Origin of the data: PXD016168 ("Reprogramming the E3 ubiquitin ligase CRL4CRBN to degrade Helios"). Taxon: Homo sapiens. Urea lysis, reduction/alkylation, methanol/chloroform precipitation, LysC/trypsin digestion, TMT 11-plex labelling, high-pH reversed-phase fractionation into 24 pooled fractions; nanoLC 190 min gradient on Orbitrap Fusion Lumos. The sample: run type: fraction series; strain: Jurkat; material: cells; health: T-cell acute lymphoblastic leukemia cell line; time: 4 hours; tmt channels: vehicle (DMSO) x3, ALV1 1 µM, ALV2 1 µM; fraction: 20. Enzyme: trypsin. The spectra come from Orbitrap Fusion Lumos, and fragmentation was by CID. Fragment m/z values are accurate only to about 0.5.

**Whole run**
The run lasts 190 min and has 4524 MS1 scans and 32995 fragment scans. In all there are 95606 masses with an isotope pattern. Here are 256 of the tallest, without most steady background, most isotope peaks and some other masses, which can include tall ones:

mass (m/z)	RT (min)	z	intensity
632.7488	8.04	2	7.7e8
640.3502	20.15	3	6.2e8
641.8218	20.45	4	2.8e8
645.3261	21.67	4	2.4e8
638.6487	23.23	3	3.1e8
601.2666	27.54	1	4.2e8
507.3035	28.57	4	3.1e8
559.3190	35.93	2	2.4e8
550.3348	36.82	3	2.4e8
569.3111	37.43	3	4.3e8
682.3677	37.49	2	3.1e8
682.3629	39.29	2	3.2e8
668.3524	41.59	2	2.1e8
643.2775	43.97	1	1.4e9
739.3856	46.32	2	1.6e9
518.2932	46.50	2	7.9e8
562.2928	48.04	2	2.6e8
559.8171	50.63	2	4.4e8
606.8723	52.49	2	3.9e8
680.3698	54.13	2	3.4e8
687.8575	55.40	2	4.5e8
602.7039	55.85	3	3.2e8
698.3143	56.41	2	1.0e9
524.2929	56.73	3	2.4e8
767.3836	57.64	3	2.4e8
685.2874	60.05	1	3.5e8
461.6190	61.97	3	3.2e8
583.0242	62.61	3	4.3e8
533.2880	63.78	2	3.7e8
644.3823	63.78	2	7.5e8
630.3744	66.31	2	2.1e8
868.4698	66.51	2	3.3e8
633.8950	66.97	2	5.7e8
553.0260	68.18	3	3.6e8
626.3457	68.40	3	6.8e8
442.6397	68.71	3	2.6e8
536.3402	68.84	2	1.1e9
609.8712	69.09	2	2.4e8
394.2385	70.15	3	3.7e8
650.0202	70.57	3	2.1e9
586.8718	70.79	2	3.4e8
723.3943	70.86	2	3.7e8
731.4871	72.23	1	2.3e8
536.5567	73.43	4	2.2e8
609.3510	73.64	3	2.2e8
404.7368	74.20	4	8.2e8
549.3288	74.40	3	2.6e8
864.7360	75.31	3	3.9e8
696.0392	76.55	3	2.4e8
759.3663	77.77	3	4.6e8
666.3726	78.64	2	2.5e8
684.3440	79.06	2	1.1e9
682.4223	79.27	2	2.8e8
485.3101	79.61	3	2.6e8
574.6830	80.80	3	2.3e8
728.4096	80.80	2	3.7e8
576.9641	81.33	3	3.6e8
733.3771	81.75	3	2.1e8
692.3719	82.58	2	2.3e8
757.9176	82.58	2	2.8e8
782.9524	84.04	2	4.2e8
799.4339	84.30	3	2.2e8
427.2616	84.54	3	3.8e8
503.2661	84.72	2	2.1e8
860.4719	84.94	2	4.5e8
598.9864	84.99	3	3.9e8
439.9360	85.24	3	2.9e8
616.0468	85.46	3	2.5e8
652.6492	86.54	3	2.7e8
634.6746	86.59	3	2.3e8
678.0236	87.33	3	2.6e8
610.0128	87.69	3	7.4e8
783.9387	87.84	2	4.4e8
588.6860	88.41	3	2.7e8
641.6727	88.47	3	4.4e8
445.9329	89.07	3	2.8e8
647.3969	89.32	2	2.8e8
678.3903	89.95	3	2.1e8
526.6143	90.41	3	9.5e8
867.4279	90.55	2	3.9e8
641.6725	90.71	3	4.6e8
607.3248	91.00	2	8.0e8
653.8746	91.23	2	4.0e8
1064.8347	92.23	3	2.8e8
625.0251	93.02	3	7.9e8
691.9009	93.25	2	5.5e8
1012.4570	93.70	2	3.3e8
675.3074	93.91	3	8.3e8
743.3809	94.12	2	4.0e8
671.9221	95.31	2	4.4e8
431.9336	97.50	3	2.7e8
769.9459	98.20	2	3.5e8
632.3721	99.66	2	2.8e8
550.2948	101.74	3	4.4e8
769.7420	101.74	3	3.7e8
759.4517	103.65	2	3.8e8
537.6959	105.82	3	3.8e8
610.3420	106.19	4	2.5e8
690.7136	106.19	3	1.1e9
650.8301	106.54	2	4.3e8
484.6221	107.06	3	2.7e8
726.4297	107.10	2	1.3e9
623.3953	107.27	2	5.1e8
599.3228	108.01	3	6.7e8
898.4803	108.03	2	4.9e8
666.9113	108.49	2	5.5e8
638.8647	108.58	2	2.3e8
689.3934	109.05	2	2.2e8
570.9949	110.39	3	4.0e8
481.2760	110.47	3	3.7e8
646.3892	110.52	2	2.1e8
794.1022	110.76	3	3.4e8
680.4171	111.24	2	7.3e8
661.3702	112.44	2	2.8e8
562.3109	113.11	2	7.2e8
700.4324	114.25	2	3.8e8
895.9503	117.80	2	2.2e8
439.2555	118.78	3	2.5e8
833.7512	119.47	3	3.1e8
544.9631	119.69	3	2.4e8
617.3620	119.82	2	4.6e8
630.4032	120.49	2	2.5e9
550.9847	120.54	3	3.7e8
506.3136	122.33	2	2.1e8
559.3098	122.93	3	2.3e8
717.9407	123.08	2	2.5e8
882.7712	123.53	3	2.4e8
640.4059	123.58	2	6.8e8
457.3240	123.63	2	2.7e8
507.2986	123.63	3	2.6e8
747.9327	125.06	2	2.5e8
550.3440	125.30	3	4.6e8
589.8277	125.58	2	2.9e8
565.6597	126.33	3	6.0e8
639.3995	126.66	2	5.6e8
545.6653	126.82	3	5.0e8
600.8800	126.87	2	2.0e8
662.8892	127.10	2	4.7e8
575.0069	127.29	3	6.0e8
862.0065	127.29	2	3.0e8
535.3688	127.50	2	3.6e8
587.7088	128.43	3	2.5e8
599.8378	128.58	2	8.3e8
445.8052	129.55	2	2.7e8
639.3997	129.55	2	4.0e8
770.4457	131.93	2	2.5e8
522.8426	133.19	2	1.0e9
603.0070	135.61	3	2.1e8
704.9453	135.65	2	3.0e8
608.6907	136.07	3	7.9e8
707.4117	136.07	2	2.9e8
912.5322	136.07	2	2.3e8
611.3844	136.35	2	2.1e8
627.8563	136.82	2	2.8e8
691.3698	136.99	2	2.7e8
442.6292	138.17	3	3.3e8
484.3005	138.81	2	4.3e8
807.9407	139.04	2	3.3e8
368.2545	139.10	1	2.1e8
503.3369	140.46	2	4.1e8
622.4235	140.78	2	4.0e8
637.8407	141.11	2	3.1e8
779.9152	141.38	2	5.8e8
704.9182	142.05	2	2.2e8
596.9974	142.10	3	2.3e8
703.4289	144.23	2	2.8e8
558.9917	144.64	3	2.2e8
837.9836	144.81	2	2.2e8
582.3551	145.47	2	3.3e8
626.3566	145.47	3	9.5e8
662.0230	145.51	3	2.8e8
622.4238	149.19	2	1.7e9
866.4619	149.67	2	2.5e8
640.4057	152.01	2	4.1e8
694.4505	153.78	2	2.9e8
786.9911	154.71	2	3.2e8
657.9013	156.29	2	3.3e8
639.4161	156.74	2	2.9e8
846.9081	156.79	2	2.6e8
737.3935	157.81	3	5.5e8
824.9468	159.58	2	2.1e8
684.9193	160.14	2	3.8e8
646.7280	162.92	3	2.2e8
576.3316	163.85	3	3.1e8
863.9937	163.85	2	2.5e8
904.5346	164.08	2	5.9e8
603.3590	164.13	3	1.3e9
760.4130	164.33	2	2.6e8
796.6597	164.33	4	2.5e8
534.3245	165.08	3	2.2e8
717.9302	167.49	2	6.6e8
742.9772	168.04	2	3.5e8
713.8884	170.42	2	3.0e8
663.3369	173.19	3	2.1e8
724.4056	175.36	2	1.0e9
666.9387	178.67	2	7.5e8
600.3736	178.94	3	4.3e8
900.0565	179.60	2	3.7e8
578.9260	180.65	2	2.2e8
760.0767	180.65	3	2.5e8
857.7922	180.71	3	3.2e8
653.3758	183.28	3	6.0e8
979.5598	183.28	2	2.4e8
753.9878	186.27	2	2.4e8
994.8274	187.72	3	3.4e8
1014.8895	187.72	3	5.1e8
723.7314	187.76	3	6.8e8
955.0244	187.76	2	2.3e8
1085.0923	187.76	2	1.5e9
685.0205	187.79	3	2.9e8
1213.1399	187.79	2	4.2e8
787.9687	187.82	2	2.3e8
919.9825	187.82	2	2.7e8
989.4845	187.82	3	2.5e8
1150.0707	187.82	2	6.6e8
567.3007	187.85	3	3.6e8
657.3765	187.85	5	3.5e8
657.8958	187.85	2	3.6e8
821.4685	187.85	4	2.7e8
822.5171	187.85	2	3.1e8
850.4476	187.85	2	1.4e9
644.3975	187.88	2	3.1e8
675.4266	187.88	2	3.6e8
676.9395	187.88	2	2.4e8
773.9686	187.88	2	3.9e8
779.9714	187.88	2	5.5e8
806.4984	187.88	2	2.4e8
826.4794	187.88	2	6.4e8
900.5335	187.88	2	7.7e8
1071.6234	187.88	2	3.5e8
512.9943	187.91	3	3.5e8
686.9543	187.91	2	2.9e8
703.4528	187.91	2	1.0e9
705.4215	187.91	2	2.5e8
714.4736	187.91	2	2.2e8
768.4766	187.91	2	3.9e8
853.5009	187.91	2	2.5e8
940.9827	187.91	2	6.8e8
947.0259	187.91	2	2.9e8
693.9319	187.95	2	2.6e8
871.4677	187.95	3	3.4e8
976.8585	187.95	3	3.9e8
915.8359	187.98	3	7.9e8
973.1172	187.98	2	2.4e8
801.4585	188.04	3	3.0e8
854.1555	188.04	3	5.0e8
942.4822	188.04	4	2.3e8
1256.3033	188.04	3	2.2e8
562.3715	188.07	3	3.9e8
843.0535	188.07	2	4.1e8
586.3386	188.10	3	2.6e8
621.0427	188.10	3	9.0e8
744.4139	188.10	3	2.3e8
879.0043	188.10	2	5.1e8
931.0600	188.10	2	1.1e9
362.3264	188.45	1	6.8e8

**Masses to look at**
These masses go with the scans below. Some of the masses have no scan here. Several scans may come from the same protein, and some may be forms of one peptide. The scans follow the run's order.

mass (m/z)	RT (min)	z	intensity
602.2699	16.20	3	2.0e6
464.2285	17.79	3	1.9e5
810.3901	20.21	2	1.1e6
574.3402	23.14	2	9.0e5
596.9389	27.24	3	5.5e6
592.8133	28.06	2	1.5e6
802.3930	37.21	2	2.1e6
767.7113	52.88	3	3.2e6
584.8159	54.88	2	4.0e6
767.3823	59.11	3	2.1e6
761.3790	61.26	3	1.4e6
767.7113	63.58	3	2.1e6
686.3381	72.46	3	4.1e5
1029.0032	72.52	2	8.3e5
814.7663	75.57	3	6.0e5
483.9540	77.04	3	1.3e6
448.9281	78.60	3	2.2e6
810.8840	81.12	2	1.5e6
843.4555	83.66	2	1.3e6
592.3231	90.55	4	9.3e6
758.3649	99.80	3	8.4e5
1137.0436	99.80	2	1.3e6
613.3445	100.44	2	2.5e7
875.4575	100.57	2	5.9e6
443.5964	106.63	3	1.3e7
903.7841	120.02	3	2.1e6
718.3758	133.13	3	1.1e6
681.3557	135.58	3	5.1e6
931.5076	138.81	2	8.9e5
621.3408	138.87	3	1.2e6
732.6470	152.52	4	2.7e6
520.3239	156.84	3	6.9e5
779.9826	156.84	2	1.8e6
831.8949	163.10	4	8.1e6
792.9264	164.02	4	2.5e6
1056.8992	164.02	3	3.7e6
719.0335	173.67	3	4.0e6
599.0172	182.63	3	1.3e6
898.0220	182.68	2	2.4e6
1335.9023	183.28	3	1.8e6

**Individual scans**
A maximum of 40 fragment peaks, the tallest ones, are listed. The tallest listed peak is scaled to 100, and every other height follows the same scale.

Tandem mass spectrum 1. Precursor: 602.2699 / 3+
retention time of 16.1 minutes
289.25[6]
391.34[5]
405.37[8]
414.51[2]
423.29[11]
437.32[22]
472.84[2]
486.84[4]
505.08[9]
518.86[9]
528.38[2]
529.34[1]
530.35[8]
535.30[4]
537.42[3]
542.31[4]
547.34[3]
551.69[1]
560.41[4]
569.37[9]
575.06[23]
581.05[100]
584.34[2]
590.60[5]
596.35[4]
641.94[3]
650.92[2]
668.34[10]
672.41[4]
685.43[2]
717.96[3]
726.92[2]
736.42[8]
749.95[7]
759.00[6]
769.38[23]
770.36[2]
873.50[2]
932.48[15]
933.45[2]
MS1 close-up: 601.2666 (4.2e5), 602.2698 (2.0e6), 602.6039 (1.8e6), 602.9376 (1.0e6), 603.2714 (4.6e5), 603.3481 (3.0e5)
Marked peaks:
  289.25 y2
  668.34 y5
  769.38 y6
  932.48 y7
  535.30 y8^2
  736.42 b5
  873.50 b6
  437.32 b6^2
  518.86 b7^2
  569.37 b8^2
  759.00 b11^2
  560.41 b8-H2O^2
  641.94 b9-H2O^2
  749.95 b11-H2O^2
  770.36 y6 13C
  933.45 y7 13C
Sequence: [TMT6plex]-MM[Oxidation]NGGHYTYSENR
Posterior probability: 50%
Could also be: [TMT6plex]-M[Oxidation]MNGGHYTYSENR (prob. 45%)
The doubt is over which residue is modified.

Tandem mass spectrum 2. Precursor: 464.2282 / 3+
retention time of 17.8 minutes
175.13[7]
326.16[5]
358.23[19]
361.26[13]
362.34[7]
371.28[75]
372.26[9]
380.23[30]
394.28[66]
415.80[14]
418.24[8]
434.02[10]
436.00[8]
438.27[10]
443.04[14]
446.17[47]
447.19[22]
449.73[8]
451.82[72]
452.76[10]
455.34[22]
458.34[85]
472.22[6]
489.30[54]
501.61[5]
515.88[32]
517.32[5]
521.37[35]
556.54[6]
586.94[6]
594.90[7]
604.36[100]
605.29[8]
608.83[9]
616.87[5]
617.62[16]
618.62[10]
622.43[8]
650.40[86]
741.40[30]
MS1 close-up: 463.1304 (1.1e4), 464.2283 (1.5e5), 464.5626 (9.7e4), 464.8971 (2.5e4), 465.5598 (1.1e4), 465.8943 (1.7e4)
Marked peaks:
  175.13 y1
  361.26 y2
  489.30 y3
  604.36 y4
  741.40 y5
  371.28 y5^2
  436.00 y6^2
  517.32 y7^2
  358.23 b1
  521.37 b2
  650.40 b3
  394.28 b4^2
  451.82 b5^2
  515.88 b6^2
  608.83 b7^2
  472.22 y3-NH3
  622.43 a3
  458.34 precursor-H2O^3
  605.29 y4 13C
Sequence: [TMT6plex]-QYEHDQWR
Posterior probability: 99%
Could also be: none

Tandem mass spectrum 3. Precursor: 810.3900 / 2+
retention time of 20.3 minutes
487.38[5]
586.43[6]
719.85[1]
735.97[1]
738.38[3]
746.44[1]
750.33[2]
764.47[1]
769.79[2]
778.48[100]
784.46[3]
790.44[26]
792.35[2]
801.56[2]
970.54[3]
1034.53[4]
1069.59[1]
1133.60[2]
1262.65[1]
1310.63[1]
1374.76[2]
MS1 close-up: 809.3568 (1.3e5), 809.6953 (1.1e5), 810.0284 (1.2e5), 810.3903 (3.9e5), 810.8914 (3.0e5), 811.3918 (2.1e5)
Marked peaks:
  790.44 y7
  1034.53 y9
  1133.60 y10
  487.38 b2
  586.43 b3
  1374.76 b10
Sequence: [TMT6plex]-QEVPM[Oxidation]C[Carbamidomethyl]TGPEAR
Posterior probability: 55%
Could also be: [TMT6plex]-QEVPMC[Carbamidomethyl]TGPESR (prob. 35%)
The fragments do not clearly separate these candidates.

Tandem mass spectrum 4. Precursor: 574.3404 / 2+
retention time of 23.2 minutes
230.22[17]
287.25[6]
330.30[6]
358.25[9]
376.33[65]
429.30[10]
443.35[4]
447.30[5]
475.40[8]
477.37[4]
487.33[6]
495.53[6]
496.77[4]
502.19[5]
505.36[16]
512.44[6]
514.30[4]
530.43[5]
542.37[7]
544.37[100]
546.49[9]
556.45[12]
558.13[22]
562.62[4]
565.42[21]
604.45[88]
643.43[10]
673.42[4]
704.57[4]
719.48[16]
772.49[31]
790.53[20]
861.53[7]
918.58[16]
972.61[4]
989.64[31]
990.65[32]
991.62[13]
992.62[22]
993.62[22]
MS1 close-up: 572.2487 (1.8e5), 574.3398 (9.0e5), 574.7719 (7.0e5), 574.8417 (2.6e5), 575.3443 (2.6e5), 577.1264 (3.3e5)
Marked peaks:
  376.33 y1
  505.36 y2
  604.45 y3
  719.48 y4
  790.53 y5
  861.53 y6
  287.25 b1
  358.25 b2
  429.30 b3
  544.37 b4
  643.43 b5
  772.49 b6
  487.33 y2-H2O
  330.30 a2
  565.42 precursor-H2O^2
Sequence: [TMT6plex]-GAADVEK[TMT6plex]
Posterior probability: 99%
Could also be: none

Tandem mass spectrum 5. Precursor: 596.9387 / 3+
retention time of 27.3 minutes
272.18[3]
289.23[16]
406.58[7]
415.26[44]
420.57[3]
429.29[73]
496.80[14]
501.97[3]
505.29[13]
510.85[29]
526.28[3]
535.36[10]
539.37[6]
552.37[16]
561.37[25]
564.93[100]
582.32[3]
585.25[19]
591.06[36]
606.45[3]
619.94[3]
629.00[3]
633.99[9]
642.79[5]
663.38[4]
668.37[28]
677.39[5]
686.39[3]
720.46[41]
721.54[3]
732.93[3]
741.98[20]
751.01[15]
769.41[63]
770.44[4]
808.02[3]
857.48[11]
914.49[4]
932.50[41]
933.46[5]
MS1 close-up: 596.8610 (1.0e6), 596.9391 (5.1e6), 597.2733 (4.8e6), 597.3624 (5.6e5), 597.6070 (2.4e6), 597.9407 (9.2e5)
Marked peaks:
  289.23 y2
  505.29 y4
  668.37 y5
  769.41 y6
  932.50 y7
  535.36 y8^2
  606.45 b3
  663.38 b4
  720.46 b5
  857.48 b6
  429.29 b6^2
  510.85 b7^2
  561.37 b8^2
  642.79 b9^2
  686.39 b10^2
  751.01 b11^2
  808.02 b12^2
  272.18 y2-NH3
  914.49 y7-H2O
  526.28 y8-H2O^2
  501.97 b7-H2O^2
  552.37 b8-H2O^2
  633.99 b9-H2O^2
  677.39 b10-H2O^2
  741.98 b11-H2O^2
  591.06 precursor-H2O^3
  721.54 b5 13C
  770.44 y6 13C
  933.46 y7 13C
Sequence: [TMT6plex]-MMNGGHYTYSENR
Posterior probability: 99%
Could also be: none

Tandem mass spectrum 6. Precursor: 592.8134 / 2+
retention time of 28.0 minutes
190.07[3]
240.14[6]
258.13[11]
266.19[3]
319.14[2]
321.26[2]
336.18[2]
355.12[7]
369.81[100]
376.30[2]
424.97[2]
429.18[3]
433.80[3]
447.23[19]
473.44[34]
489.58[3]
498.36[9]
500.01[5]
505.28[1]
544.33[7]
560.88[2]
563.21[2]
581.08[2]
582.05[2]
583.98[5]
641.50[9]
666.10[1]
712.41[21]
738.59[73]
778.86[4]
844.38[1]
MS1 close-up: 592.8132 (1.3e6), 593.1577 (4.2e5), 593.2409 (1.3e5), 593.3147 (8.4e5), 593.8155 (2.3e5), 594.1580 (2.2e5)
Marked peaks:
  473.44 y2
  641.50 y4
  738.59 y5
  369.81 y5^2
  433.80 y6^2
  498.36 y7^2
  190.07 b1
  319.14 b2
  447.23 b3
  712.41 b6
  429.18 b3-H2O
  583.98 precursor-H2O^2
Sequence: [Acetyl]-M[Oxidation]EQPPAPK[TMT6plex]
Posterior probability: 99%
Could also be: none

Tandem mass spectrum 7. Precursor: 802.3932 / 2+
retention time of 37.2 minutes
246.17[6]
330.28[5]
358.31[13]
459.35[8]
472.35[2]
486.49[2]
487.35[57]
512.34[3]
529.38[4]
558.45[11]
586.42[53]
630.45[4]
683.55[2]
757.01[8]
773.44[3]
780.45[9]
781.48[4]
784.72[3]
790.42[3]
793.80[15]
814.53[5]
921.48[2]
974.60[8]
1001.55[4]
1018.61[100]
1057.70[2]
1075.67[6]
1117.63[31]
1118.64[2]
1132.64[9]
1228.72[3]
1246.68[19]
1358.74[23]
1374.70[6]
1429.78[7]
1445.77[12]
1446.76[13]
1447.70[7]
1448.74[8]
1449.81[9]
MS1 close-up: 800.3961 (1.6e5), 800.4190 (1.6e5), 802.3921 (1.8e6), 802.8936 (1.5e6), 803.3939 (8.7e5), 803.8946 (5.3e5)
Marked peaks:
  246.17 y2
  472.35 y4
  529.38 y5
  630.45 y6
  790.42 y7
  921.48 y8
  1018.61 y9
  1117.63 y10
  1246.68 y11
  358.31 b1
  487.35 b2
  586.42 b3
  683.55 b4
  814.53 b5
  974.60 b6
  1075.67 b7
  1132.64 b8
  1358.74 b10
  1429.78 b11
  512.34 y5-NH3
  773.44 y7-NH3
  1001.55 y9-NH3
  1228.72 y11-H2O
  1057.70 b7-H2O
  330.28 a1
  459.35 a2
  558.45 a3
  793.80 precursor-H2O^2
  1118.64 y10 13C
Sequence: [TMT6plex]-QEVPMC[Carbamidomethyl]TGPEAR
Posterior probability: 99%
Could also be: none

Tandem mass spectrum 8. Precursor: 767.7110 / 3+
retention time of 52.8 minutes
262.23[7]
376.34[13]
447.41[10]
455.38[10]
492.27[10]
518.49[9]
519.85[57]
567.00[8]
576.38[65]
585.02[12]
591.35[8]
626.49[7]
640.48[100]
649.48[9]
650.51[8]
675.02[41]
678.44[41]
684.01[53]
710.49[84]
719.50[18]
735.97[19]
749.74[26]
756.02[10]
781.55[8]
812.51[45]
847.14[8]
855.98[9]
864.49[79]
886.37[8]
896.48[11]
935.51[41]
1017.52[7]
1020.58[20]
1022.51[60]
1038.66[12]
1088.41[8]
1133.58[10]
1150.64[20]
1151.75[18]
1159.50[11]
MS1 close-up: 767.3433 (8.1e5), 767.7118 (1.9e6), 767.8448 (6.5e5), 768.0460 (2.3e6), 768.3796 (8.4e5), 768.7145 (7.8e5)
Marked peaks:
  262.23 y2
  492.27 y4
  591.35 y5
  678.44 y6
  864.49 y8
  935.51 y9
  1022.51 y10
  1150.64 y11
  781.55 b5
  455.38 b6^2
  1038.66 b7
  519.85 b7^2
  640.48 b9^2
  684.01 b10^2
  719.50 b11^2
  812.51 b13^2
  855.98 b14^2
  567.00 y11-H2O^2
  649.48 b4-NH3
  675.02 b10-H2O^2
  710.49 b11-H2O^2
  847.14 b14-H2O^2
  896.48 b15-H2O^2
  1020.58 b17^2 or b7-H2O
Sequence: [TMT6plex]-IHVSDQELQSAN[Deamidated]ASVDDSR
Posterior probability: 95%
Could also be: none

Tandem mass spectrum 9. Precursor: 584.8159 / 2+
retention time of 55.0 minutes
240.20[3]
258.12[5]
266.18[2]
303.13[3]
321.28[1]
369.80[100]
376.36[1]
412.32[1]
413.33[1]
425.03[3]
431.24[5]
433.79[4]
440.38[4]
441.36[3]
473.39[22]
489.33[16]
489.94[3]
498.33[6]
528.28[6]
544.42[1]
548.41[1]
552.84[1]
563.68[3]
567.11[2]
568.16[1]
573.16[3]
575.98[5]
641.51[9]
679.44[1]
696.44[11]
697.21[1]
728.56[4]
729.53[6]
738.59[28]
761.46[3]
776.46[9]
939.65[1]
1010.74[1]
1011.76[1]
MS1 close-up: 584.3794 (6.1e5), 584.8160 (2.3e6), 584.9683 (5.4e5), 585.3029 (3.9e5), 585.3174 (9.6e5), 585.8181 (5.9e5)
Against scan 6, the neutral mass is about 15.99 Da lighter. Recurring here: scan 6's y2, y4, y5, y5^2, y6^2 and y7^2. Shifted by that mass: that scan's b2 to 303.13, b3 to 431.24, b6 to 696.44.
Marked peaks:
  376.36 y1
  473.39 y2
  544.42 y3
  641.51 y4
  738.59 y5
  369.80 y5^2
  433.79 y6^2
  498.33 y7^2
  303.13 b2
  431.24 b3
  528.28 b4
  696.44 b6
  489.33 y7-H2O^2
  776.46 b7-NH3
  575.98 precursor-H2O^2
Sequence: [Acetyl]-MEQPPAPK[TMT6plex]
Posterior probability: 99%
Could also be: none

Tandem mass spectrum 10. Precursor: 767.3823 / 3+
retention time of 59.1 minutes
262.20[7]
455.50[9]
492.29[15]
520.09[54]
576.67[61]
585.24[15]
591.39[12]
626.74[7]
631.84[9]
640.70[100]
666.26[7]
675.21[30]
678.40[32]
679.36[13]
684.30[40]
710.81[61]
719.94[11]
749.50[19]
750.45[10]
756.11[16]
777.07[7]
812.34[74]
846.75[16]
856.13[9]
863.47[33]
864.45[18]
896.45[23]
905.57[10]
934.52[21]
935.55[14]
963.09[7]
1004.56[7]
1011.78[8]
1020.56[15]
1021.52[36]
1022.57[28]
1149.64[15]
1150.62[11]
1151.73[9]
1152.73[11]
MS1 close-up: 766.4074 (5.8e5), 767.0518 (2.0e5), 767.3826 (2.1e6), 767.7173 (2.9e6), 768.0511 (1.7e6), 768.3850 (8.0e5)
Relative to scan 8, this peptide measures about 0.99 Da lighter. Recurring here: scan 8's b7^2, b9^2, b10^2, b13^2, y2, y4, y5 and y6.
Marked peaks:
  262.20 y2
  492.29 y4
  591.39 y5
  678.40 y6
  749.50 y7
  863.47 y8
  934.52 y9
  1021.52 y10
  1149.64 y11
  631.84 y12^2
  455.50 b6^2
  520.09 b7^2
  576.67 b8^2
  640.70 b9^2
  684.30 b10^2
  812.34 b13^2
  1004.56 y10-NH3
  675.21 b10-H2O^2
  846.75 b14-H2O^2
  679.36 y6 13C
  750.45 y7 13C
  864.45 y8 13C
  935.55 y9 13C
  1022.57 y10 13C
  1150.62 y11 13C
Sequence: [TMT6plex]-IHVSDQELQSANASVDDSR
Posterior probability: 99%
Could also be: none

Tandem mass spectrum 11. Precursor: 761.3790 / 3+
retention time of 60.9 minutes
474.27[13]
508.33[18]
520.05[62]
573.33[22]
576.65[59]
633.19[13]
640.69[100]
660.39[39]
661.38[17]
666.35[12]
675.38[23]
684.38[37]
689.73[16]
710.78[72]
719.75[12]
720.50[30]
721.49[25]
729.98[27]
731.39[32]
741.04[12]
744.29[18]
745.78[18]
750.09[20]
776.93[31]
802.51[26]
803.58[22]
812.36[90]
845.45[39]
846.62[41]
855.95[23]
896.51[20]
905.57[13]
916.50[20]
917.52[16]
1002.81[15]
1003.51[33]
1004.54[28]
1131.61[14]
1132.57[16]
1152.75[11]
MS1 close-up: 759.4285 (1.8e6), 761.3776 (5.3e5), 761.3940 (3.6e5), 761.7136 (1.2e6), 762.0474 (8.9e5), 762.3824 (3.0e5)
Marked peaks:
  474.27 y4
  573.33 y5
  660.39 y6
  731.39 y7
  845.45 y8
  916.50 y9
  1003.51 y10
  1131.61 y11
  666.35 b4
  520.05 b7^2
  576.65 b8^2
  640.69 b9^2
  719.75 b11^2
  812.36 b13^2
  846.62 b14-H2O^2
  661.38 y6 13C
Sequence: [TMT6plex]-IHVSDQELQSANASVDD[Dehydrated]SR
Posterior probability: 25%
Could also be: [TMT6plex]-IHVSDQELQSANASVD[Dehydrated]DSR (prob. 25%); [TMT6plex]-IHVSDQELQSANASVDDS[Dehydrated]R (prob. 25%); [TMT6plex]-IHVSDQELQSANAS[Dehydrated]VDDSR (prob. 15%)
The doubt is over which residue is modified.

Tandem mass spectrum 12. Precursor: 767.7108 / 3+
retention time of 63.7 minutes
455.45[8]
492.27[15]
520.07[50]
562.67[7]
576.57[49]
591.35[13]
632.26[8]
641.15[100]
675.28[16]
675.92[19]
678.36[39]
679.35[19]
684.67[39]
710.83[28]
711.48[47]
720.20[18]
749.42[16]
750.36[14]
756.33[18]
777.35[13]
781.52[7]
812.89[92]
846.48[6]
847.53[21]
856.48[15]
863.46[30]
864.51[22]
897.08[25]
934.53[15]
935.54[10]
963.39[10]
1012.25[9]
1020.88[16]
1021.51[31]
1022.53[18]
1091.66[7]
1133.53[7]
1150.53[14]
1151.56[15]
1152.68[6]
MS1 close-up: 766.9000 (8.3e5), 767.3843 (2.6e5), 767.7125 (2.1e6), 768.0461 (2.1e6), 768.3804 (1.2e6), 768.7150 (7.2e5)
The same precursor as scan 8, but 11 min later. A modification may sit on another residue here, which would move the fragments between the two sites. Shared peaks include scan 8's b5, b6^2, b7^2, b13^2, y4, y5, y6 and y11.
Marked peaks:
  492.27 y4
  591.35 y5
  678.36 y6
  749.42 y7
  863.46 y8
  934.53 y9
  1021.51 y10
  1150.53 y11
  781.52 b5
  455.45 b6^2
  520.07 b7^2
  1151.56 b8
  576.57 b8^2
  641.15 b9^2
  684.67 b10^2
  720.20 b11^2
  777.35 b12^2
  812.89 b13^2
  963.39 b16^2
  1020.88 b17^2
  846.48 y8-NH3
  679.35 y6 13C
  935.54 y9 13C
  1022.53 y10 13C
  1152.68 b8 13C
Sequence: [TMT6plex]-IHVSDQELQ[Deamidated]SANASVDDSR
Posterior probability: 85%
Could also be: [TMT6plex]-IHVSDQ[Deamidated]ELQSANASVDDSR (prob. 5%); [TMT6plex]-IHVSDQELQSAN[Deamidated]ASVDDSR (prob. 5%)
The doubt is over which residue is modified.

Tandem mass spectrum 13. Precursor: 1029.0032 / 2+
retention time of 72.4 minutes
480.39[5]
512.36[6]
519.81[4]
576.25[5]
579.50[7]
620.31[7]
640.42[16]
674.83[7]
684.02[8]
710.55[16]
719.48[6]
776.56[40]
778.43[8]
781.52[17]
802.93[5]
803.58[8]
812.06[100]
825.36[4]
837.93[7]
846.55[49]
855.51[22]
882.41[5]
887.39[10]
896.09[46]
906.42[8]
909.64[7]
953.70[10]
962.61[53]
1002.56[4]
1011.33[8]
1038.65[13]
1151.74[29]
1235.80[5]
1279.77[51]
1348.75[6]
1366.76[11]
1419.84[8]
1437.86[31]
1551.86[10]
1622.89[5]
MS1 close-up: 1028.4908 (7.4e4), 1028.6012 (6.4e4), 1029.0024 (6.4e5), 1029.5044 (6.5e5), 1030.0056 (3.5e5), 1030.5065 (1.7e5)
Against scan 10, this peptide measures about 243.13 Da lighter. Shared peaks include scan 10's b9^2, b10^2 and b13^2. Shifted by that mass: that scan's y8 to 620.31 (y6 here), y10 to 778.43 (y8 here), y11 to 906.42 (y9 here).
Marked peaks:
  620.31 y6
  778.43 y8
  906.42 y9
  480.39 b2
  579.50 b3
  781.52 b5
  909.64 b6
  1038.65 b7
  1151.74 b8
  1279.77 b9
  640.42 b9^2
  1366.76 b10
  684.02 b10^2
  1437.86 b11
  719.48 b11^2
  1551.86 b12
  776.56 b12^2
  1622.89 b13
  812.06 b13^2
  855.51 b14^2
  962.61 b16^2
  1002.56 y10-NH3
  1348.75 b10-H2O
  1419.84 b11-H2O
  710.55 b11-H2O^2
  846.55 b14-H2O^2
  896.09 b15-H2O^2
  953.70 b16-H2O^2
Sequence: [TMT6plex]-IHVSDQELQSANASVDD
Posterior probability: 99%
Could also be: none

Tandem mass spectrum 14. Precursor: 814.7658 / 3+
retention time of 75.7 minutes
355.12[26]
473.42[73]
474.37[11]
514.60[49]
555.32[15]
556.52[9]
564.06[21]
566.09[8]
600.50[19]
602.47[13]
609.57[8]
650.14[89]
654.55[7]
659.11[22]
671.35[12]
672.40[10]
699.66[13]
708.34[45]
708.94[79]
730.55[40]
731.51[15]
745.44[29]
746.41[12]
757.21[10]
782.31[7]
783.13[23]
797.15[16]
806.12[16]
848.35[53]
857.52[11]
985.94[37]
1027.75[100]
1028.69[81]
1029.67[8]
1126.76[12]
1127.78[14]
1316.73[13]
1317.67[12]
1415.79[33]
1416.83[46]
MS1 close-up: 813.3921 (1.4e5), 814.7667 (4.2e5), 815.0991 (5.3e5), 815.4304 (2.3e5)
Marked peaks:
  473.42 y2
  602.47 y3
  730.55 y4
  1027.75 y7
  514.60 y7^2
  1126.76 y8
  564.06 y8^2
  745.44 b4
  566.09 b9^2
  609.57 b10^2
  1316.73 b11
  659.11 b11^2
  1415.79 b12
  708.34 b12^2
  757.21 b13^2
  985.94 b17^2
  600.50 b10-H2O^2
  650.14 b11-H2O^2
  699.66 b12-H2O^2
  848.35 b15-H2O^2
  474.37 y2 13C
  731.51 y4 13C
  746.41 b4 13C
  1028.69 y7 13C
  1317.67 b11 13C
Sequence: [TMT6plex]-EQQ[Deamidated]EPSSGGSVVPTVQEPK[TMT6plex]
Posterior probability: 45%
Could also be: [TMT6plex]-EQ[Deamidated]QEPSSGGSVVPTVQEPK[TMT6plex] (prob. 40%)
The doubt is over which residue is modified.

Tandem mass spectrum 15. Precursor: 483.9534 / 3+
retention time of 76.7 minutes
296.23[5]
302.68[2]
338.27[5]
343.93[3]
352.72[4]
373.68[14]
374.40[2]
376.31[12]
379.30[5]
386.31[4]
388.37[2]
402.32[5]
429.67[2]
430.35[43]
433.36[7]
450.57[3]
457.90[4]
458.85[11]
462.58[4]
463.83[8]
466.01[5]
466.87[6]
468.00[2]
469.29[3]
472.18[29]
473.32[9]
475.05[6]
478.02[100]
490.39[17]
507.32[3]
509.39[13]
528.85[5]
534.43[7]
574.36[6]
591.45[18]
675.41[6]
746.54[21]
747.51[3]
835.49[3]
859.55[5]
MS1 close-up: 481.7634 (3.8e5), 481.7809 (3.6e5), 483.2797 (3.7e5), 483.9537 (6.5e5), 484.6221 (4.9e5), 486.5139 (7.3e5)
Marked peaks:
  376.31 y1
  490.39 y2
  591.45 y3
  296.23 y3^2
  352.72 y4^2
  388.37 y5^2
  507.32 b2
  675.41 b4
  338.27 b4^2
  746.54 b5
  373.68 b5^2
  859.55 b6
  430.35 b6^2
  574.36 y3-NH3
  478.02 precursor-H2O^3
  747.51 b5 13C
Sequence: [TMT6plex]-YNPAALTNK[TMT6plex]
Posterior probability: 99%
Could also be: none

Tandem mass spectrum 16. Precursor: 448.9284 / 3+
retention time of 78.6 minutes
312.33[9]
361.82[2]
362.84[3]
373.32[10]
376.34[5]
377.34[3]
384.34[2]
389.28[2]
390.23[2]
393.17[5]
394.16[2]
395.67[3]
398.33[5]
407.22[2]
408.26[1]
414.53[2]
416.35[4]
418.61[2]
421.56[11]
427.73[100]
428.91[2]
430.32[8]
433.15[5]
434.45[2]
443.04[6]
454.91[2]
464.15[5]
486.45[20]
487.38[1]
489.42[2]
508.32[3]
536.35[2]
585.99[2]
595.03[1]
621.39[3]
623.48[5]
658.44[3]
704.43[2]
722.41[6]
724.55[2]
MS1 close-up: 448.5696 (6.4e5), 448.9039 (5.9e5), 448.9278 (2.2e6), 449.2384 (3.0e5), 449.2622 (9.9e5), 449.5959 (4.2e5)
Marked peaks:
  373.32 y3
  486.45 y4
  623.48 y5
  312.33 y5^2
  724.55 y6
  362.84 y6^2
  508.32 b2
  621.39 b3
  722.41 b4
  361.82 b4^2
  430.32 b5^2
  536.35 b7^2
  421.56 b5-H2O^2
  487.38 y4 13C
Sequence: [TMT6plex]-M[Oxidation]MLTHLVVR
Posterior probability: 80%
Could also be: [TMT6plex]-MM[Oxidation]LTHLVVR (prob. 20%)
The doubt is over which residue is modified.

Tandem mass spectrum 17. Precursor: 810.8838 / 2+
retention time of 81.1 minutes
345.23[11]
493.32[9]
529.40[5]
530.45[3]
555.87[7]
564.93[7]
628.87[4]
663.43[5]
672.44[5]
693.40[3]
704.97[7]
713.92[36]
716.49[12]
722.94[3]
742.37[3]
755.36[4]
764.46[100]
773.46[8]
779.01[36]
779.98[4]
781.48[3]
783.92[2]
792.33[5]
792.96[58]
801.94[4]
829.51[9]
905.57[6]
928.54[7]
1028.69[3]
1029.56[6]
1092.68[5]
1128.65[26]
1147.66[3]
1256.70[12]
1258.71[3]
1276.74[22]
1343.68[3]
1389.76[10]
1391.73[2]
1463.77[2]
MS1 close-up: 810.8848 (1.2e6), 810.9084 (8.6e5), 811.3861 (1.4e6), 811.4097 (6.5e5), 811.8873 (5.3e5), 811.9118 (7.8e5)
Marked peaks:
  493.32 y5
  693.40 y7
  781.48 b5
  928.54 b6
  1029.56 b7
  1128.65 b8
  1256.70 b9
  1343.68 b10
  764.46 b5-NH3
  801.94 precursor-H2O^2
Sequence: [TMT6plex]-YGDSEFTVQSTTG
Posterior probability: 90%
Could also be: none

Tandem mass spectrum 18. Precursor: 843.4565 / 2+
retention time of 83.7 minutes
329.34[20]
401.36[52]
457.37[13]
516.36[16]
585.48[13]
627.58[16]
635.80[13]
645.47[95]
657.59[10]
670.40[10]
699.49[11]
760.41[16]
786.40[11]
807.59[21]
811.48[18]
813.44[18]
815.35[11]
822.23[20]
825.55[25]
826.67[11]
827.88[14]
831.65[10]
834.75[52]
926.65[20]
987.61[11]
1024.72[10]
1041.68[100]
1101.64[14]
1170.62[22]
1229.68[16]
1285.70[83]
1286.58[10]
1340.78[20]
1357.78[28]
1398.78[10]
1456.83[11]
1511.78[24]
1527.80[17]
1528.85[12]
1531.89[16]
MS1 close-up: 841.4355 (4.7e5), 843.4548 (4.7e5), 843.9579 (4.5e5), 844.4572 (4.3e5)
Marked peaks:
  401.36 y3
  516.36 y4
  645.47 y5
  760.41 y6
  987.61 y8
  1101.64 y9
  1229.68 y10
  1357.78 y11
  329.34 b1
  457.37 b2
  585.48 b3
  699.49 b4
  813.44 b5
  926.65 b6
  1041.68 b7
  1170.62 b8
  1285.70 b9
  1398.78 b10
  1511.78 b11
  1340.78 y11-NH3
  670.40 y11-H2O^2
  834.75 precursor-H2O^2
  1286.58 b9 13C
Sequence: [TMT6plex]-VQQNNLDEDLIR
Posterior probability: 99%
Could also be: none

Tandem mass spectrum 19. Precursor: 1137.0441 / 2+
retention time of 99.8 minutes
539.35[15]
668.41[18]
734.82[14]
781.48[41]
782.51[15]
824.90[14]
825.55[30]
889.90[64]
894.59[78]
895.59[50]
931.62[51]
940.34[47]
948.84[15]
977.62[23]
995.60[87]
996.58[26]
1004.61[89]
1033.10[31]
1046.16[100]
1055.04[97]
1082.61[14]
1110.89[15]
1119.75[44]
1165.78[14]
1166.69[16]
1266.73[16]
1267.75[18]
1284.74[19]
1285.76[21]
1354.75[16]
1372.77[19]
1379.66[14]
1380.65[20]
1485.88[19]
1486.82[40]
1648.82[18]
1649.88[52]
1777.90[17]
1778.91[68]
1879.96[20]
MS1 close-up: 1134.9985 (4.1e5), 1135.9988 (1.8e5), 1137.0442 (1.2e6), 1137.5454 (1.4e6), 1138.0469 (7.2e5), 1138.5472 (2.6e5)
Marked peaks:
  1379.66 y12
  539.35 b3
  668.41 b4
  781.48 b5
  894.59 b6
  995.60 b7
  1082.61 b8
  1284.74 b10
  1485.88 b12
  1648.82 b13
  824.90 b13^2
  1777.90 b14
  940.34 b15^2
  977.62 b7-H2O
  1165.78 b9-H2O
  1166.69 b9-NH3
  1266.73 b10-H2O
  1267.75 b10-NH3
  1354.75 b11-NH3
  782.51 b5 13C
  895.59 b6 13C
  996.58 b7 13C
Sequence: [TMT6plex]-HGDEIITSTTSNYETQTF
Posterior probability: 99%
Could also be: none

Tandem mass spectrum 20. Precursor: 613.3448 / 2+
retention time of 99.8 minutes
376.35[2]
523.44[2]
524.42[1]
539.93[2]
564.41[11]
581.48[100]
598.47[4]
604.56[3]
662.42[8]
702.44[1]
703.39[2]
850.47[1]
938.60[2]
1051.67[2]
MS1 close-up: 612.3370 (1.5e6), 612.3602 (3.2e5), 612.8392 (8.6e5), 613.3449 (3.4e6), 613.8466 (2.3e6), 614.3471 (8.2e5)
Marked peaks:
  564.41 y4
  938.60 b6
  1051.67 b7
  604.56 precursor-H2O^2
Sequence: [TMT6plex]-LM[Oxidation]GDYLLR
Posterior probability: 90%
Could also be: none

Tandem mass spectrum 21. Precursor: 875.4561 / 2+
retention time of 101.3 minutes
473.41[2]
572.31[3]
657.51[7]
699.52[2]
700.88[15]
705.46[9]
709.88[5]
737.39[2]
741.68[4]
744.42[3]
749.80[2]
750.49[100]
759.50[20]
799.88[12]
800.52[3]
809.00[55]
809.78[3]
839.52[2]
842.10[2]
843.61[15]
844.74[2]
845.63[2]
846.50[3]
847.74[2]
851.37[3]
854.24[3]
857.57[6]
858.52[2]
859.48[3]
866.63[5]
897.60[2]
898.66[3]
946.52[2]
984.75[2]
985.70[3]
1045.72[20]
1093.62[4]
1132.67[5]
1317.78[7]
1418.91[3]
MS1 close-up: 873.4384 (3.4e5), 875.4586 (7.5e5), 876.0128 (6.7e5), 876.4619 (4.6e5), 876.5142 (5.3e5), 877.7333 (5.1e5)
Marked peaks:
  705.46 y7
  1093.62 y11
  657.51 b4
  744.42 b5
  859.48 b6
  946.52 b7
  1045.72 b8
  1132.67 b9
  1317.78 b11
  1418.91 b12
  866.63 precursor-H2O^2
Sequence: [TMT6plex]-LSQVSDSVSGQTVVD
Posterior probability: 90%
Could also be: none

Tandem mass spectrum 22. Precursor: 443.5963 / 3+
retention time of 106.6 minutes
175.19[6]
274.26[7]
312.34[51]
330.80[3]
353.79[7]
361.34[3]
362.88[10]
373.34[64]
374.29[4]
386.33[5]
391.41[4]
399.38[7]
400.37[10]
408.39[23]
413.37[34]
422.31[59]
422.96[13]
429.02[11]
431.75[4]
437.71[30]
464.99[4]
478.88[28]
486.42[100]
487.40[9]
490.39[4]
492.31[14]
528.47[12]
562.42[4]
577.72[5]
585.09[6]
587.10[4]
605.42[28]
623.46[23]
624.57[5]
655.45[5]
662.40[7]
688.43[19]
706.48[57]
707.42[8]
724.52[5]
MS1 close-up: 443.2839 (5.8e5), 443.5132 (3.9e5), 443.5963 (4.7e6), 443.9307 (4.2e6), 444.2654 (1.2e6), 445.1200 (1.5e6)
Marked peaks:
  175.19 y1
  274.26 y2
  373.34 y3
  486.42 y4
  623.46 y5
  312.34 y5^2
  724.52 y6
  362.88 y6^2
  361.34 b1
  492.31 b2
  605.42 b3
  706.48 b4
  422.31 b5^2
  478.88 b6^2
  528.47 b7^2
  688.43 b4-H2O
  413.37 b5-H2O^2
  437.71 precursor-H2O^3
  374.29 y3 13C
  487.40 y4 13C
  624.57 y5 13C
  707.42 b4 13C
Sequence: [TMT6plex]-MMLTHLVVR
Posterior probability: 99%
Could also be: none

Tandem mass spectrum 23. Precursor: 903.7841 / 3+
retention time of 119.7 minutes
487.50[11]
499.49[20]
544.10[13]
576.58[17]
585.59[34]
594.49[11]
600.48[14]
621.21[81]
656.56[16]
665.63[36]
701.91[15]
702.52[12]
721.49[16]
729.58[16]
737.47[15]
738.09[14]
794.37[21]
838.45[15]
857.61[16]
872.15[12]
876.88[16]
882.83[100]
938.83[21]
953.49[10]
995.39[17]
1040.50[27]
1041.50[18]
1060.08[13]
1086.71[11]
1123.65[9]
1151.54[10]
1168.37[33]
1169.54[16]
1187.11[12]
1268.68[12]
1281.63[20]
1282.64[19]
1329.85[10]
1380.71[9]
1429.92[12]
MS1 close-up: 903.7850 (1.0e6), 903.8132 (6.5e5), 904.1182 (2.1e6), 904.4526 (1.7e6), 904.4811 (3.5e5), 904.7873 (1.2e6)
Marked peaks:
  737.47 y5
  838.45 y6
  953.49 y7
  1040.50 y8
  1281.63 y10
  1380.71 y11
  876.88 y16^2
  487.50 b3
  600.48 b4
  729.58 b5
  857.61 b6
  1086.71 b9
  1329.85 b12
  665.63 b12^2
  1151.54 y9-NH3
  621.21 b11-H2O^2
  656.56 b12-H2O^2
  1168.37 y9 or y21^2
  1041.50 y8 13C
  1282.64 y10 13C
Sequence: [TMT6plex]-SGILEQTGATAAVLQSDTM[Oxidation]DHYR
Posterior probability: 99%
Could also be: none

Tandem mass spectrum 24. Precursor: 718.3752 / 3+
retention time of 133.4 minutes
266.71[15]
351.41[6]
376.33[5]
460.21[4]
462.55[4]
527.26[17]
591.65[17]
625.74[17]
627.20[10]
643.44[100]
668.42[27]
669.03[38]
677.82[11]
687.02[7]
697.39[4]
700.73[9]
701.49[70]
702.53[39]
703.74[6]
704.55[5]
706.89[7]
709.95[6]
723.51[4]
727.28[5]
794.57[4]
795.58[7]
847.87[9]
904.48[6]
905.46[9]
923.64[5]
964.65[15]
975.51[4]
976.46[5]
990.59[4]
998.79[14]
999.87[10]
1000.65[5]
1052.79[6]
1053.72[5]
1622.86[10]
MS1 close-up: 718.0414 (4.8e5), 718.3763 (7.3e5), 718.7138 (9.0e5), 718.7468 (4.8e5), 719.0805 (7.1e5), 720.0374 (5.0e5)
Marked peaks:
  266.71 y2^2
  625.74 y9^2
  847.87 y13^2
  905.46 y14^2
  460.21 b2
  904.48 b6
  975.51 b7
  697.39 b11^2
Sequence: [TMT6plex]-DDEEADAIYAALDK[TMT6plex]R
Posterior probability: 90%
Could also be: none

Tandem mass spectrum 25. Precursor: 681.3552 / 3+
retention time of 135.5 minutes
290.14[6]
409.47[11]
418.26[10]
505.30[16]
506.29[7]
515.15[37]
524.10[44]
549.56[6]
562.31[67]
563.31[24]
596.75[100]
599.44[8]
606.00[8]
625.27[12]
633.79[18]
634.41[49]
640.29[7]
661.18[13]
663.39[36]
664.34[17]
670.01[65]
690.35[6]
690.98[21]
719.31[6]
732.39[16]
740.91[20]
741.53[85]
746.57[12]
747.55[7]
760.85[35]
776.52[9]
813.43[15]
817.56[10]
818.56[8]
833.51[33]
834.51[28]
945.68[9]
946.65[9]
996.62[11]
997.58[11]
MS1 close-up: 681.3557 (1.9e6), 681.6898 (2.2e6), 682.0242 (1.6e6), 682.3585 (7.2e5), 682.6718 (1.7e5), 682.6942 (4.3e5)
Marked peaks:
  290.14 y2
  418.26 y3
  505.30 y4
  562.31 y5
  663.39 y6
  776.52 y7
  833.51 y8
  996.62 y9
  549.56 y10^2
  599.44 b4
  746.57 b5
  817.56 b6
  945.68 b7
  524.10 b8^2
  633.79 b10^2
  690.35 b11^2
  740.91 b12^2
  813.43 b14^2
  515.15 b8-H2O^2
  506.29 y4 13C
  563.31 y5 13C
  664.34 y6 13C
  747.55 b5 13C
Sequence: [TMT6plex]-AANLFAQTYGLTGSQDR
Posterior probability: 99%
Could also be: none

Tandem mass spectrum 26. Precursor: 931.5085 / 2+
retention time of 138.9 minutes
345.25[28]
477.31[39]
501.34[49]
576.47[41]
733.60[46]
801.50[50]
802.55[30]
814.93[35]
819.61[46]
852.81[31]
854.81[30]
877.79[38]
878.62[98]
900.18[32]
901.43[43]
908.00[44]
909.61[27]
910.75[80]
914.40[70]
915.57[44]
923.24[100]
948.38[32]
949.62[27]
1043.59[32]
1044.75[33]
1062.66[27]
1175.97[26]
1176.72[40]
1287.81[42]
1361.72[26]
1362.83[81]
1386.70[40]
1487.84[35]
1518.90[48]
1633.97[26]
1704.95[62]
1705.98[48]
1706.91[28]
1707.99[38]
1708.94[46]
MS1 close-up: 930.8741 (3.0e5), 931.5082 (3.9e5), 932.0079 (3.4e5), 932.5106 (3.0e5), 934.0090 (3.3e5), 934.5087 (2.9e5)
Marked peaks:
  477.31 y2
  576.47 y3
  819.61 y5
  948.38 y6
  1175.97 y8
  1361.72 y9
  345.25 b1
  501.34 b3
  801.50 b5
  914.40 b6
  1043.59 b7
  802.55 b5 13C
  915.57 b6 13C
Sequence: [TMT6plex]-DGVWNLQ[Deamidated]NEVTK[TMT6plex]
Posterior probability: 95%
Could also be: none

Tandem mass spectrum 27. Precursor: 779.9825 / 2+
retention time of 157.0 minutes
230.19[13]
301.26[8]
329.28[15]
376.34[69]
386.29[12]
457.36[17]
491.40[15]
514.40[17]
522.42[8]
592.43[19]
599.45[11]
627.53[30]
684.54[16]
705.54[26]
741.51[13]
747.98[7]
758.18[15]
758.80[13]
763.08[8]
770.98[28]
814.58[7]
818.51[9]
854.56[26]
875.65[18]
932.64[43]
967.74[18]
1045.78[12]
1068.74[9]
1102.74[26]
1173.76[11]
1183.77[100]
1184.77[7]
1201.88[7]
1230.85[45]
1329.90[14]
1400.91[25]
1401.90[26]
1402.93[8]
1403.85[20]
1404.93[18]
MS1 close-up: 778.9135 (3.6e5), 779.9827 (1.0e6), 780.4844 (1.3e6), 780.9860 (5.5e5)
Marked peaks:
  376.34 y1
  491.40 y2
  592.43 y3
  705.54 y4
  818.51 y5
  875.65 y6
  932.64 y7
  1045.78 y8
  1102.74 y9
  1173.76 y10
  1230.85 y11
  329.28 b1
  386.29 b2
  457.36 b3
  514.40 b4
  627.53 b5
  684.54 b6
  741.51 b7
  854.56 b8
  967.74 b9
  1068.74 b10
  1183.77 b11
  301.26 a1
  599.45 a5
  770.98 precursor-H2O^2
  1184.77 b11 13C
Sequence: [TMT6plex]-VGAGLGGLLTDK[TMT6plex]
Posterior probability: 99%
Could also be: none

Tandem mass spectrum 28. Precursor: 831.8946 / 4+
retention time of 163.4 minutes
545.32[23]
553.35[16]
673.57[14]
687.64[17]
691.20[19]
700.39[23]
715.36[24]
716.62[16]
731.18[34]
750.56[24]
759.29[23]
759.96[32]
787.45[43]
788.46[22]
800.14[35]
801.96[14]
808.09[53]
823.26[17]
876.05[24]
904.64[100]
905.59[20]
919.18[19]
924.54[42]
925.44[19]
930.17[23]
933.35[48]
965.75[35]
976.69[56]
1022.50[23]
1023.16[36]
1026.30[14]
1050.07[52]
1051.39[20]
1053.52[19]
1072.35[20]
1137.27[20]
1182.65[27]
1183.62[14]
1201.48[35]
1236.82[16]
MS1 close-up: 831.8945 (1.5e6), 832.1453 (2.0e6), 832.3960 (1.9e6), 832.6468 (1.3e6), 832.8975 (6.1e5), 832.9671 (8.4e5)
Marked peaks:
  553.35 y5
  700.39 y6
  787.45 y7
  924.54 y8
  1053.52 y9
  1182.65 y10
  933.35 y17^2
  976.69 y18^2
  545.32 b3
  1236.82 b9
  687.64 b10^2
  731.18 b11^2
  930.17 b15^2
  965.75 b16^2
  1022.50 b17^2
  1072.35 b18^2
  1201.48 b20^2
  876.05 b22^3
  904.64 y16^2 or b6
  788.46 y7 13C
  925.44 y8 13C
  1183.62 y10 13C
Sequence: [TMT6plex]-DSLPFDFQGHSGPPFANVEEHSFSYGAR
Posterior probability: 99%
Could also be: none

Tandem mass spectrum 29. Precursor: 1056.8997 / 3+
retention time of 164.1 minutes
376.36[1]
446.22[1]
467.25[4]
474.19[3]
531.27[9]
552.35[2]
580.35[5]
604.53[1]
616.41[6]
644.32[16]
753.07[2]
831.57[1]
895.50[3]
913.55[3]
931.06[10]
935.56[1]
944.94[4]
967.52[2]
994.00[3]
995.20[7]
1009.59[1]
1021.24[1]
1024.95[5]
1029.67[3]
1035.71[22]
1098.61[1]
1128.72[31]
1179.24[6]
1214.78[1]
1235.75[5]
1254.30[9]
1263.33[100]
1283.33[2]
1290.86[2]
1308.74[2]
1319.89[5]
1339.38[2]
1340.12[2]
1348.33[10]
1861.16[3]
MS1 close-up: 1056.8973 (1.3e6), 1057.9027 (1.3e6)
Marked peaks:
  376.36 y1
  604.53 y3
  1235.75 y8
  1861.16 y12
  931.06 y12^2
  995.20 y14^2
  1128.72 y17^2
  1179.24 y18^2
  1263.33 y20^2
  1319.89 y21^2
  1348.33 y22^2
  944.94 y23^3
  994.00 y24^3
  474.19 b3
  531.27 b4
  644.32 b5
  913.55 b8
  1308.74 b13
  1283.33 b22^2
  1254.30 y20-H2O^2
  895.50 b8-H2O
  446.22 a3
  616.41 a5
Sequence: [Acetyl]-M[Oxidation]FHGIPATPGIGAPGNK[TMT6plex]PELYEEVK[TMT6plex]
Posterior probability: 99%
Could also be: none

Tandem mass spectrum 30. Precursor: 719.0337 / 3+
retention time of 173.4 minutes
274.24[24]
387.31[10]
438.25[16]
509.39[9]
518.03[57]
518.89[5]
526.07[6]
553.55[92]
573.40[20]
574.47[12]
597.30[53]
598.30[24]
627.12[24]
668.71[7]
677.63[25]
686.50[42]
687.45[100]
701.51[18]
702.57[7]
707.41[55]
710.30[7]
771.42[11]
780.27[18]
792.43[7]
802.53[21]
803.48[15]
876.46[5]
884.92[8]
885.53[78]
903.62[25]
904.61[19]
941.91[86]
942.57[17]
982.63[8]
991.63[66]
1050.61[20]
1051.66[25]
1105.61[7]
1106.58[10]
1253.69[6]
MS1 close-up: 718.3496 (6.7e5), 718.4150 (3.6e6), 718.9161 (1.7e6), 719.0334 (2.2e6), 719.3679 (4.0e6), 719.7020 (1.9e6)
Marked peaks:
  274.24 y2
  387.31 y3
  573.40 y4
  701.51 y5
  802.53 y6
  903.62 y7
  1050.61 y8
  526.07 y8^2
  780.27 y13^2
  597.30 b3
  518.03 b7^2
  1105.61 b8
  553.55 b8^2
  627.12 b9^2
  677.63 b10^2
  884.92 b13^2
  941.91 b14^2
  598.30 b3 13C
  702.57 y5 13C
Sequence: [TMT6plex]-YGM[Oxidation]PPQDAFTTQWLVR
Posterior probability: 99%
Could also be: none

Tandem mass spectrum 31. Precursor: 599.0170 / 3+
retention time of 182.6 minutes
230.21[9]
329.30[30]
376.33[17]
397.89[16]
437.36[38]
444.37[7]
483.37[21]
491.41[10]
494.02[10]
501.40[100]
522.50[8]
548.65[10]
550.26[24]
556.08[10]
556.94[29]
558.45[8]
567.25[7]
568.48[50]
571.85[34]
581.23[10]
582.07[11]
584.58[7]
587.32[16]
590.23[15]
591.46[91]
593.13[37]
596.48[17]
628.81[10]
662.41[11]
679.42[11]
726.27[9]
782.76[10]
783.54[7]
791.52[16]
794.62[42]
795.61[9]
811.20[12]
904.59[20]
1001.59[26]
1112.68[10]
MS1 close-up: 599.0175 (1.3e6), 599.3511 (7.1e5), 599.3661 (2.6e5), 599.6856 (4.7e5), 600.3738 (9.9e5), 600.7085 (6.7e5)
Marked peaks:
  662.41 y5
  791.52 y6
  904.59 y7
  1001.59 y8
  501.40 y8^2
  329.30 b1
  483.37 b3
  596.48 b4
  794.62 b6
  397.89 b6^2
  567.25 b9^2
  811.20 b13^2
  591.46 y10-H2O^2
  437.36 b7-H2O^2
  494.02 b8-H2O^2
  558.45 b9-H2O^2
  568.48 a4
  593.13 precursor-H2O^3
  795.61 b6 13C
Sequence: [TMT6plex]-VPGLPTPIENM[Oxidation]ILR
Posterior probability: 99%
Could also be: none

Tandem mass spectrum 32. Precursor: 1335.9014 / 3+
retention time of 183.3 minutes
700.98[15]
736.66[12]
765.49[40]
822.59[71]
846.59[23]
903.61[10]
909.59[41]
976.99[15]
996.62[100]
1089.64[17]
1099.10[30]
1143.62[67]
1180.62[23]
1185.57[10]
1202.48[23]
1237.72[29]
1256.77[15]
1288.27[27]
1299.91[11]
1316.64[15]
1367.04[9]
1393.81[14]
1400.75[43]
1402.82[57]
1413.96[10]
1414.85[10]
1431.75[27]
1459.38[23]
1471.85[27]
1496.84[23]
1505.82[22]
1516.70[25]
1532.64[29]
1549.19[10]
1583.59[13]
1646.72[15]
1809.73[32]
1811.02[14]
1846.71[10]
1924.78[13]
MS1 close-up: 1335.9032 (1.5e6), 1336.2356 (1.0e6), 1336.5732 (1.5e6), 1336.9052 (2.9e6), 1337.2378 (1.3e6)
Marked peaks:
  765.49 y4
  822.59 y5
  909.59 y6
  996.62 y7
  1143.62 y8
  1256.77 y9
  1400.75 y11
  700.98 y11^2
  1471.85 y12
  736.66 y12^2
  846.59 y14^2
  903.61 y15^2
  976.99 y16^2
  1099.10 y18^2
  1180.62 y19^2
  1237.72 y20^2
  1288.27 y21^2
  1402.82 y23^2
  1459.38 y24^2
  1516.70 y25^2
  1846.71 y31^2
  1202.48 b11
  1316.64 b12
  1431.75 b13
  1532.64 b14
  1646.72 b15
  1809.73 b16
  1924.78 b17
  1505.82 b27^2
  1549.19 b28^2
  1393.81 y23-H2O^2
  1185.57 b11-NH3
  1496.84 b27-H2O^2
Sequence: NQAADDDDEDLNDTNYDEFNGYAGSLFSSGPYEK[TMT6plex]
Posterior probability: 99%
Could also be: none

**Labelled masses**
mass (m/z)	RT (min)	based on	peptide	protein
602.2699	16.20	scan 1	[TMT6plex]-MM[Oxidation]NGGHYTYSENR (site uncertain)	PARK7
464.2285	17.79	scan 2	[TMT6plex]-QYEHDQWR	FAM120B
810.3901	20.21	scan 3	[TMT6plex]-QEVPM[Oxidation]C[Carbamidomethyl]TGPEAR (uncertain)	FAM120B, if the peptide is right
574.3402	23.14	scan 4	[TMT6plex]-GAADVEK[TMT6plex]	CHD4
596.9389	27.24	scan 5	[TMT6plex]-MMNGGHYTYSENR	PARK7
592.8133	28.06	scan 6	[Acetyl]-M[Oxidation]EQPPAPK[TMT6plex]	STK3
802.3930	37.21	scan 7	[TMT6plex]-QEVPMC[Carbamidomethyl]TGPEAR	FAM120B
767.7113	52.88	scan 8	[TMT6plex]-IHVSDQELQSAN[Deamidated]ASVDDSR	UBA1
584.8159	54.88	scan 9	[Acetyl]-MEQPPAPK[TMT6plex]	STK3
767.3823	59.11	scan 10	[TMT6plex]-IHVSDQELQSANASVDDSR	UBA1
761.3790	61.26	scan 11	[TMT6plex]-IHVSDQELQSANASVDD[Dehydrated]SR (site uncertain)	UBA1
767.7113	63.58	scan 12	[TMT6plex]-IHVSDQELQ[Deamidated]SANASVDDSR (site uncertain)	UBA1
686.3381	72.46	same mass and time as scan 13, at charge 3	[TMT6plex]-IHVSDQELQSANASVDD	UBA1
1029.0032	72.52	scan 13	[TMT6plex]-IHVSDQELQSANASVDD	UBA1
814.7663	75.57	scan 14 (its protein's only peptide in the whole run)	[TMT6plex]-EQQ[Deamidated]EPSSGGSVVPTVQEPK[TMT6plex] (site uncertain)	TMX3 (rests on one peptide)
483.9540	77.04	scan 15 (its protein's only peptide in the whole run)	[TMT6plex]-YNPAALTNK[TMT6plex]	IFT88 (rests on one peptide)
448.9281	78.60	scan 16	[TMT6plex]-M[Oxidation]MLTHLVVR (site uncertain)	CHD4 (or a close relative)
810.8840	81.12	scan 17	[TMT6plex]-YGDSEFTVQSTTG	HNRNPF
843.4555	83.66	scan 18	[TMT6plex]-VQQNNLDEDLIR	UBA1
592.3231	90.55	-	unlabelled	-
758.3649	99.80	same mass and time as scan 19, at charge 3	[TMT6plex]-HGDEIITSTTSNYETQTF	PRPF8
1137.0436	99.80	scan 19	[TMT6plex]-HGDEIITSTTSNYETQTF	PRPF8
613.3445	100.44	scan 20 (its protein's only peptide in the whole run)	[TMT6plex]-LM[Oxidation]GDYLLR	ZNRD2 (rests on one peptide)
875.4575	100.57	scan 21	[TMT6plex]-LSQVSDSVSGQTVVD	PRPF6
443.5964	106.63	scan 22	[TMT6plex]-MMLTHLVVR	CHD4 (or a close relative)
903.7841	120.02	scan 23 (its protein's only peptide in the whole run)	[TMT6plex]-SGILEQTGATAAVLQSDTM[Oxidation]DHYR	FIBP (rests on one peptide)
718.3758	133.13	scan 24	[TMT6plex]-DDEEADAIYAALDK[TMT6plex]R	PRPF6
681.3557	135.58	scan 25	[TMT6plex]-AANLFAQTYGLTGSQDR	UBA1
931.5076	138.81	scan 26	[TMT6plex]-DGVWNLQ[Deamidated]NEVTK[TMT6plex]	PRPF8
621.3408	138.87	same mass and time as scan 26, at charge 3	[TMT6plex]-DGVWNLQ[Deamidated]NEVTK[TMT6plex]	PRPF8
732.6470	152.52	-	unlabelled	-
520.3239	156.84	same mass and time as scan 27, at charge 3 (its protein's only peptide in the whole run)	[TMT6plex]-VGAGLGGLLTDK[TMT6plex]	AP5B1 (rests on one peptide)
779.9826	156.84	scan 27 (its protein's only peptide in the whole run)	[TMT6plex]-VGAGLGGLLTDK[TMT6plex]	AP5B1 (rests on one peptide)
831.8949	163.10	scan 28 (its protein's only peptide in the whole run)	[TMT6plex]-DSLPFDFQGHSGPPFANVEEHSFSYGAR	RBM6 (rests on one peptide)
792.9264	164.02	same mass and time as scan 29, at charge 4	[Acetyl]-M[Oxidation]FHGIPATPGIGAPGNK[TMT6plex]PELYEEVK[TMT6plex]	VPS28
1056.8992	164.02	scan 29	[Acetyl]-M[Oxidation]FHGIPATPGIGAPGNK[TMT6plex]PELYEEVK[TMT6plex]	VPS28
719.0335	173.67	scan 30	[TMT6plex]-YGM[Oxidation]PPQDAFTTQWLVR	CHD4
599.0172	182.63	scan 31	[TMT6plex]-VPGLPTPIENM[Oxidation]ILR	PRPF8
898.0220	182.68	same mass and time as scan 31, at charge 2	[TMT6plex]-VPGLPTPIENM[Oxidation]ILR	PRPF8
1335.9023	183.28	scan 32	NQAADDDDEDLNDTNYDEFNGYAGSLFSSGPYEK[TMT6plex]	PRPF6

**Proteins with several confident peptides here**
- Scans 2 and 7: 2 peptides of Constitutive coactivator of peroxisome proliferator-activated receptor gamma (FAM120B, Q96EK7). These scans cover residues 411-422 and 901-908 of its 910 residues. Scan 3 may belong here too.
- Scans 4, 16, 22 and 30: 3 peptides of Chromodomain-helicase-DNA-binding protein 4 (CHD4, Q14839). These scans cover residues 1192-1200, 1431-1446 and 1637-1643 of its 1912 residues. 1 of the peptides could also come from a close relative.
- Scans 8, 10, 11, 12, 13, 18 and 25: 4 peptides of Ubiquitin-like modifier-activating enzyme 1 (UBA1, P22314). These scans cover residues 373-384, 768-784 and 807-825 of its 1058 residues.
- Scans 19, 26 and 31: 3 peptides of Pre-mRNA-processing-splicing factor 8 (PRPF8, Q6P2Q9). These scans cover residues 728-741, 1211-1222 and 2050-2067 of its 2335 residues.
- Scans 21, 24 and 32: 3 peptides of Pre-mRNA-processing factor 6 (PRPF6, O94906). These scans cover residues 63-111 and 255-269 of its 941 residues.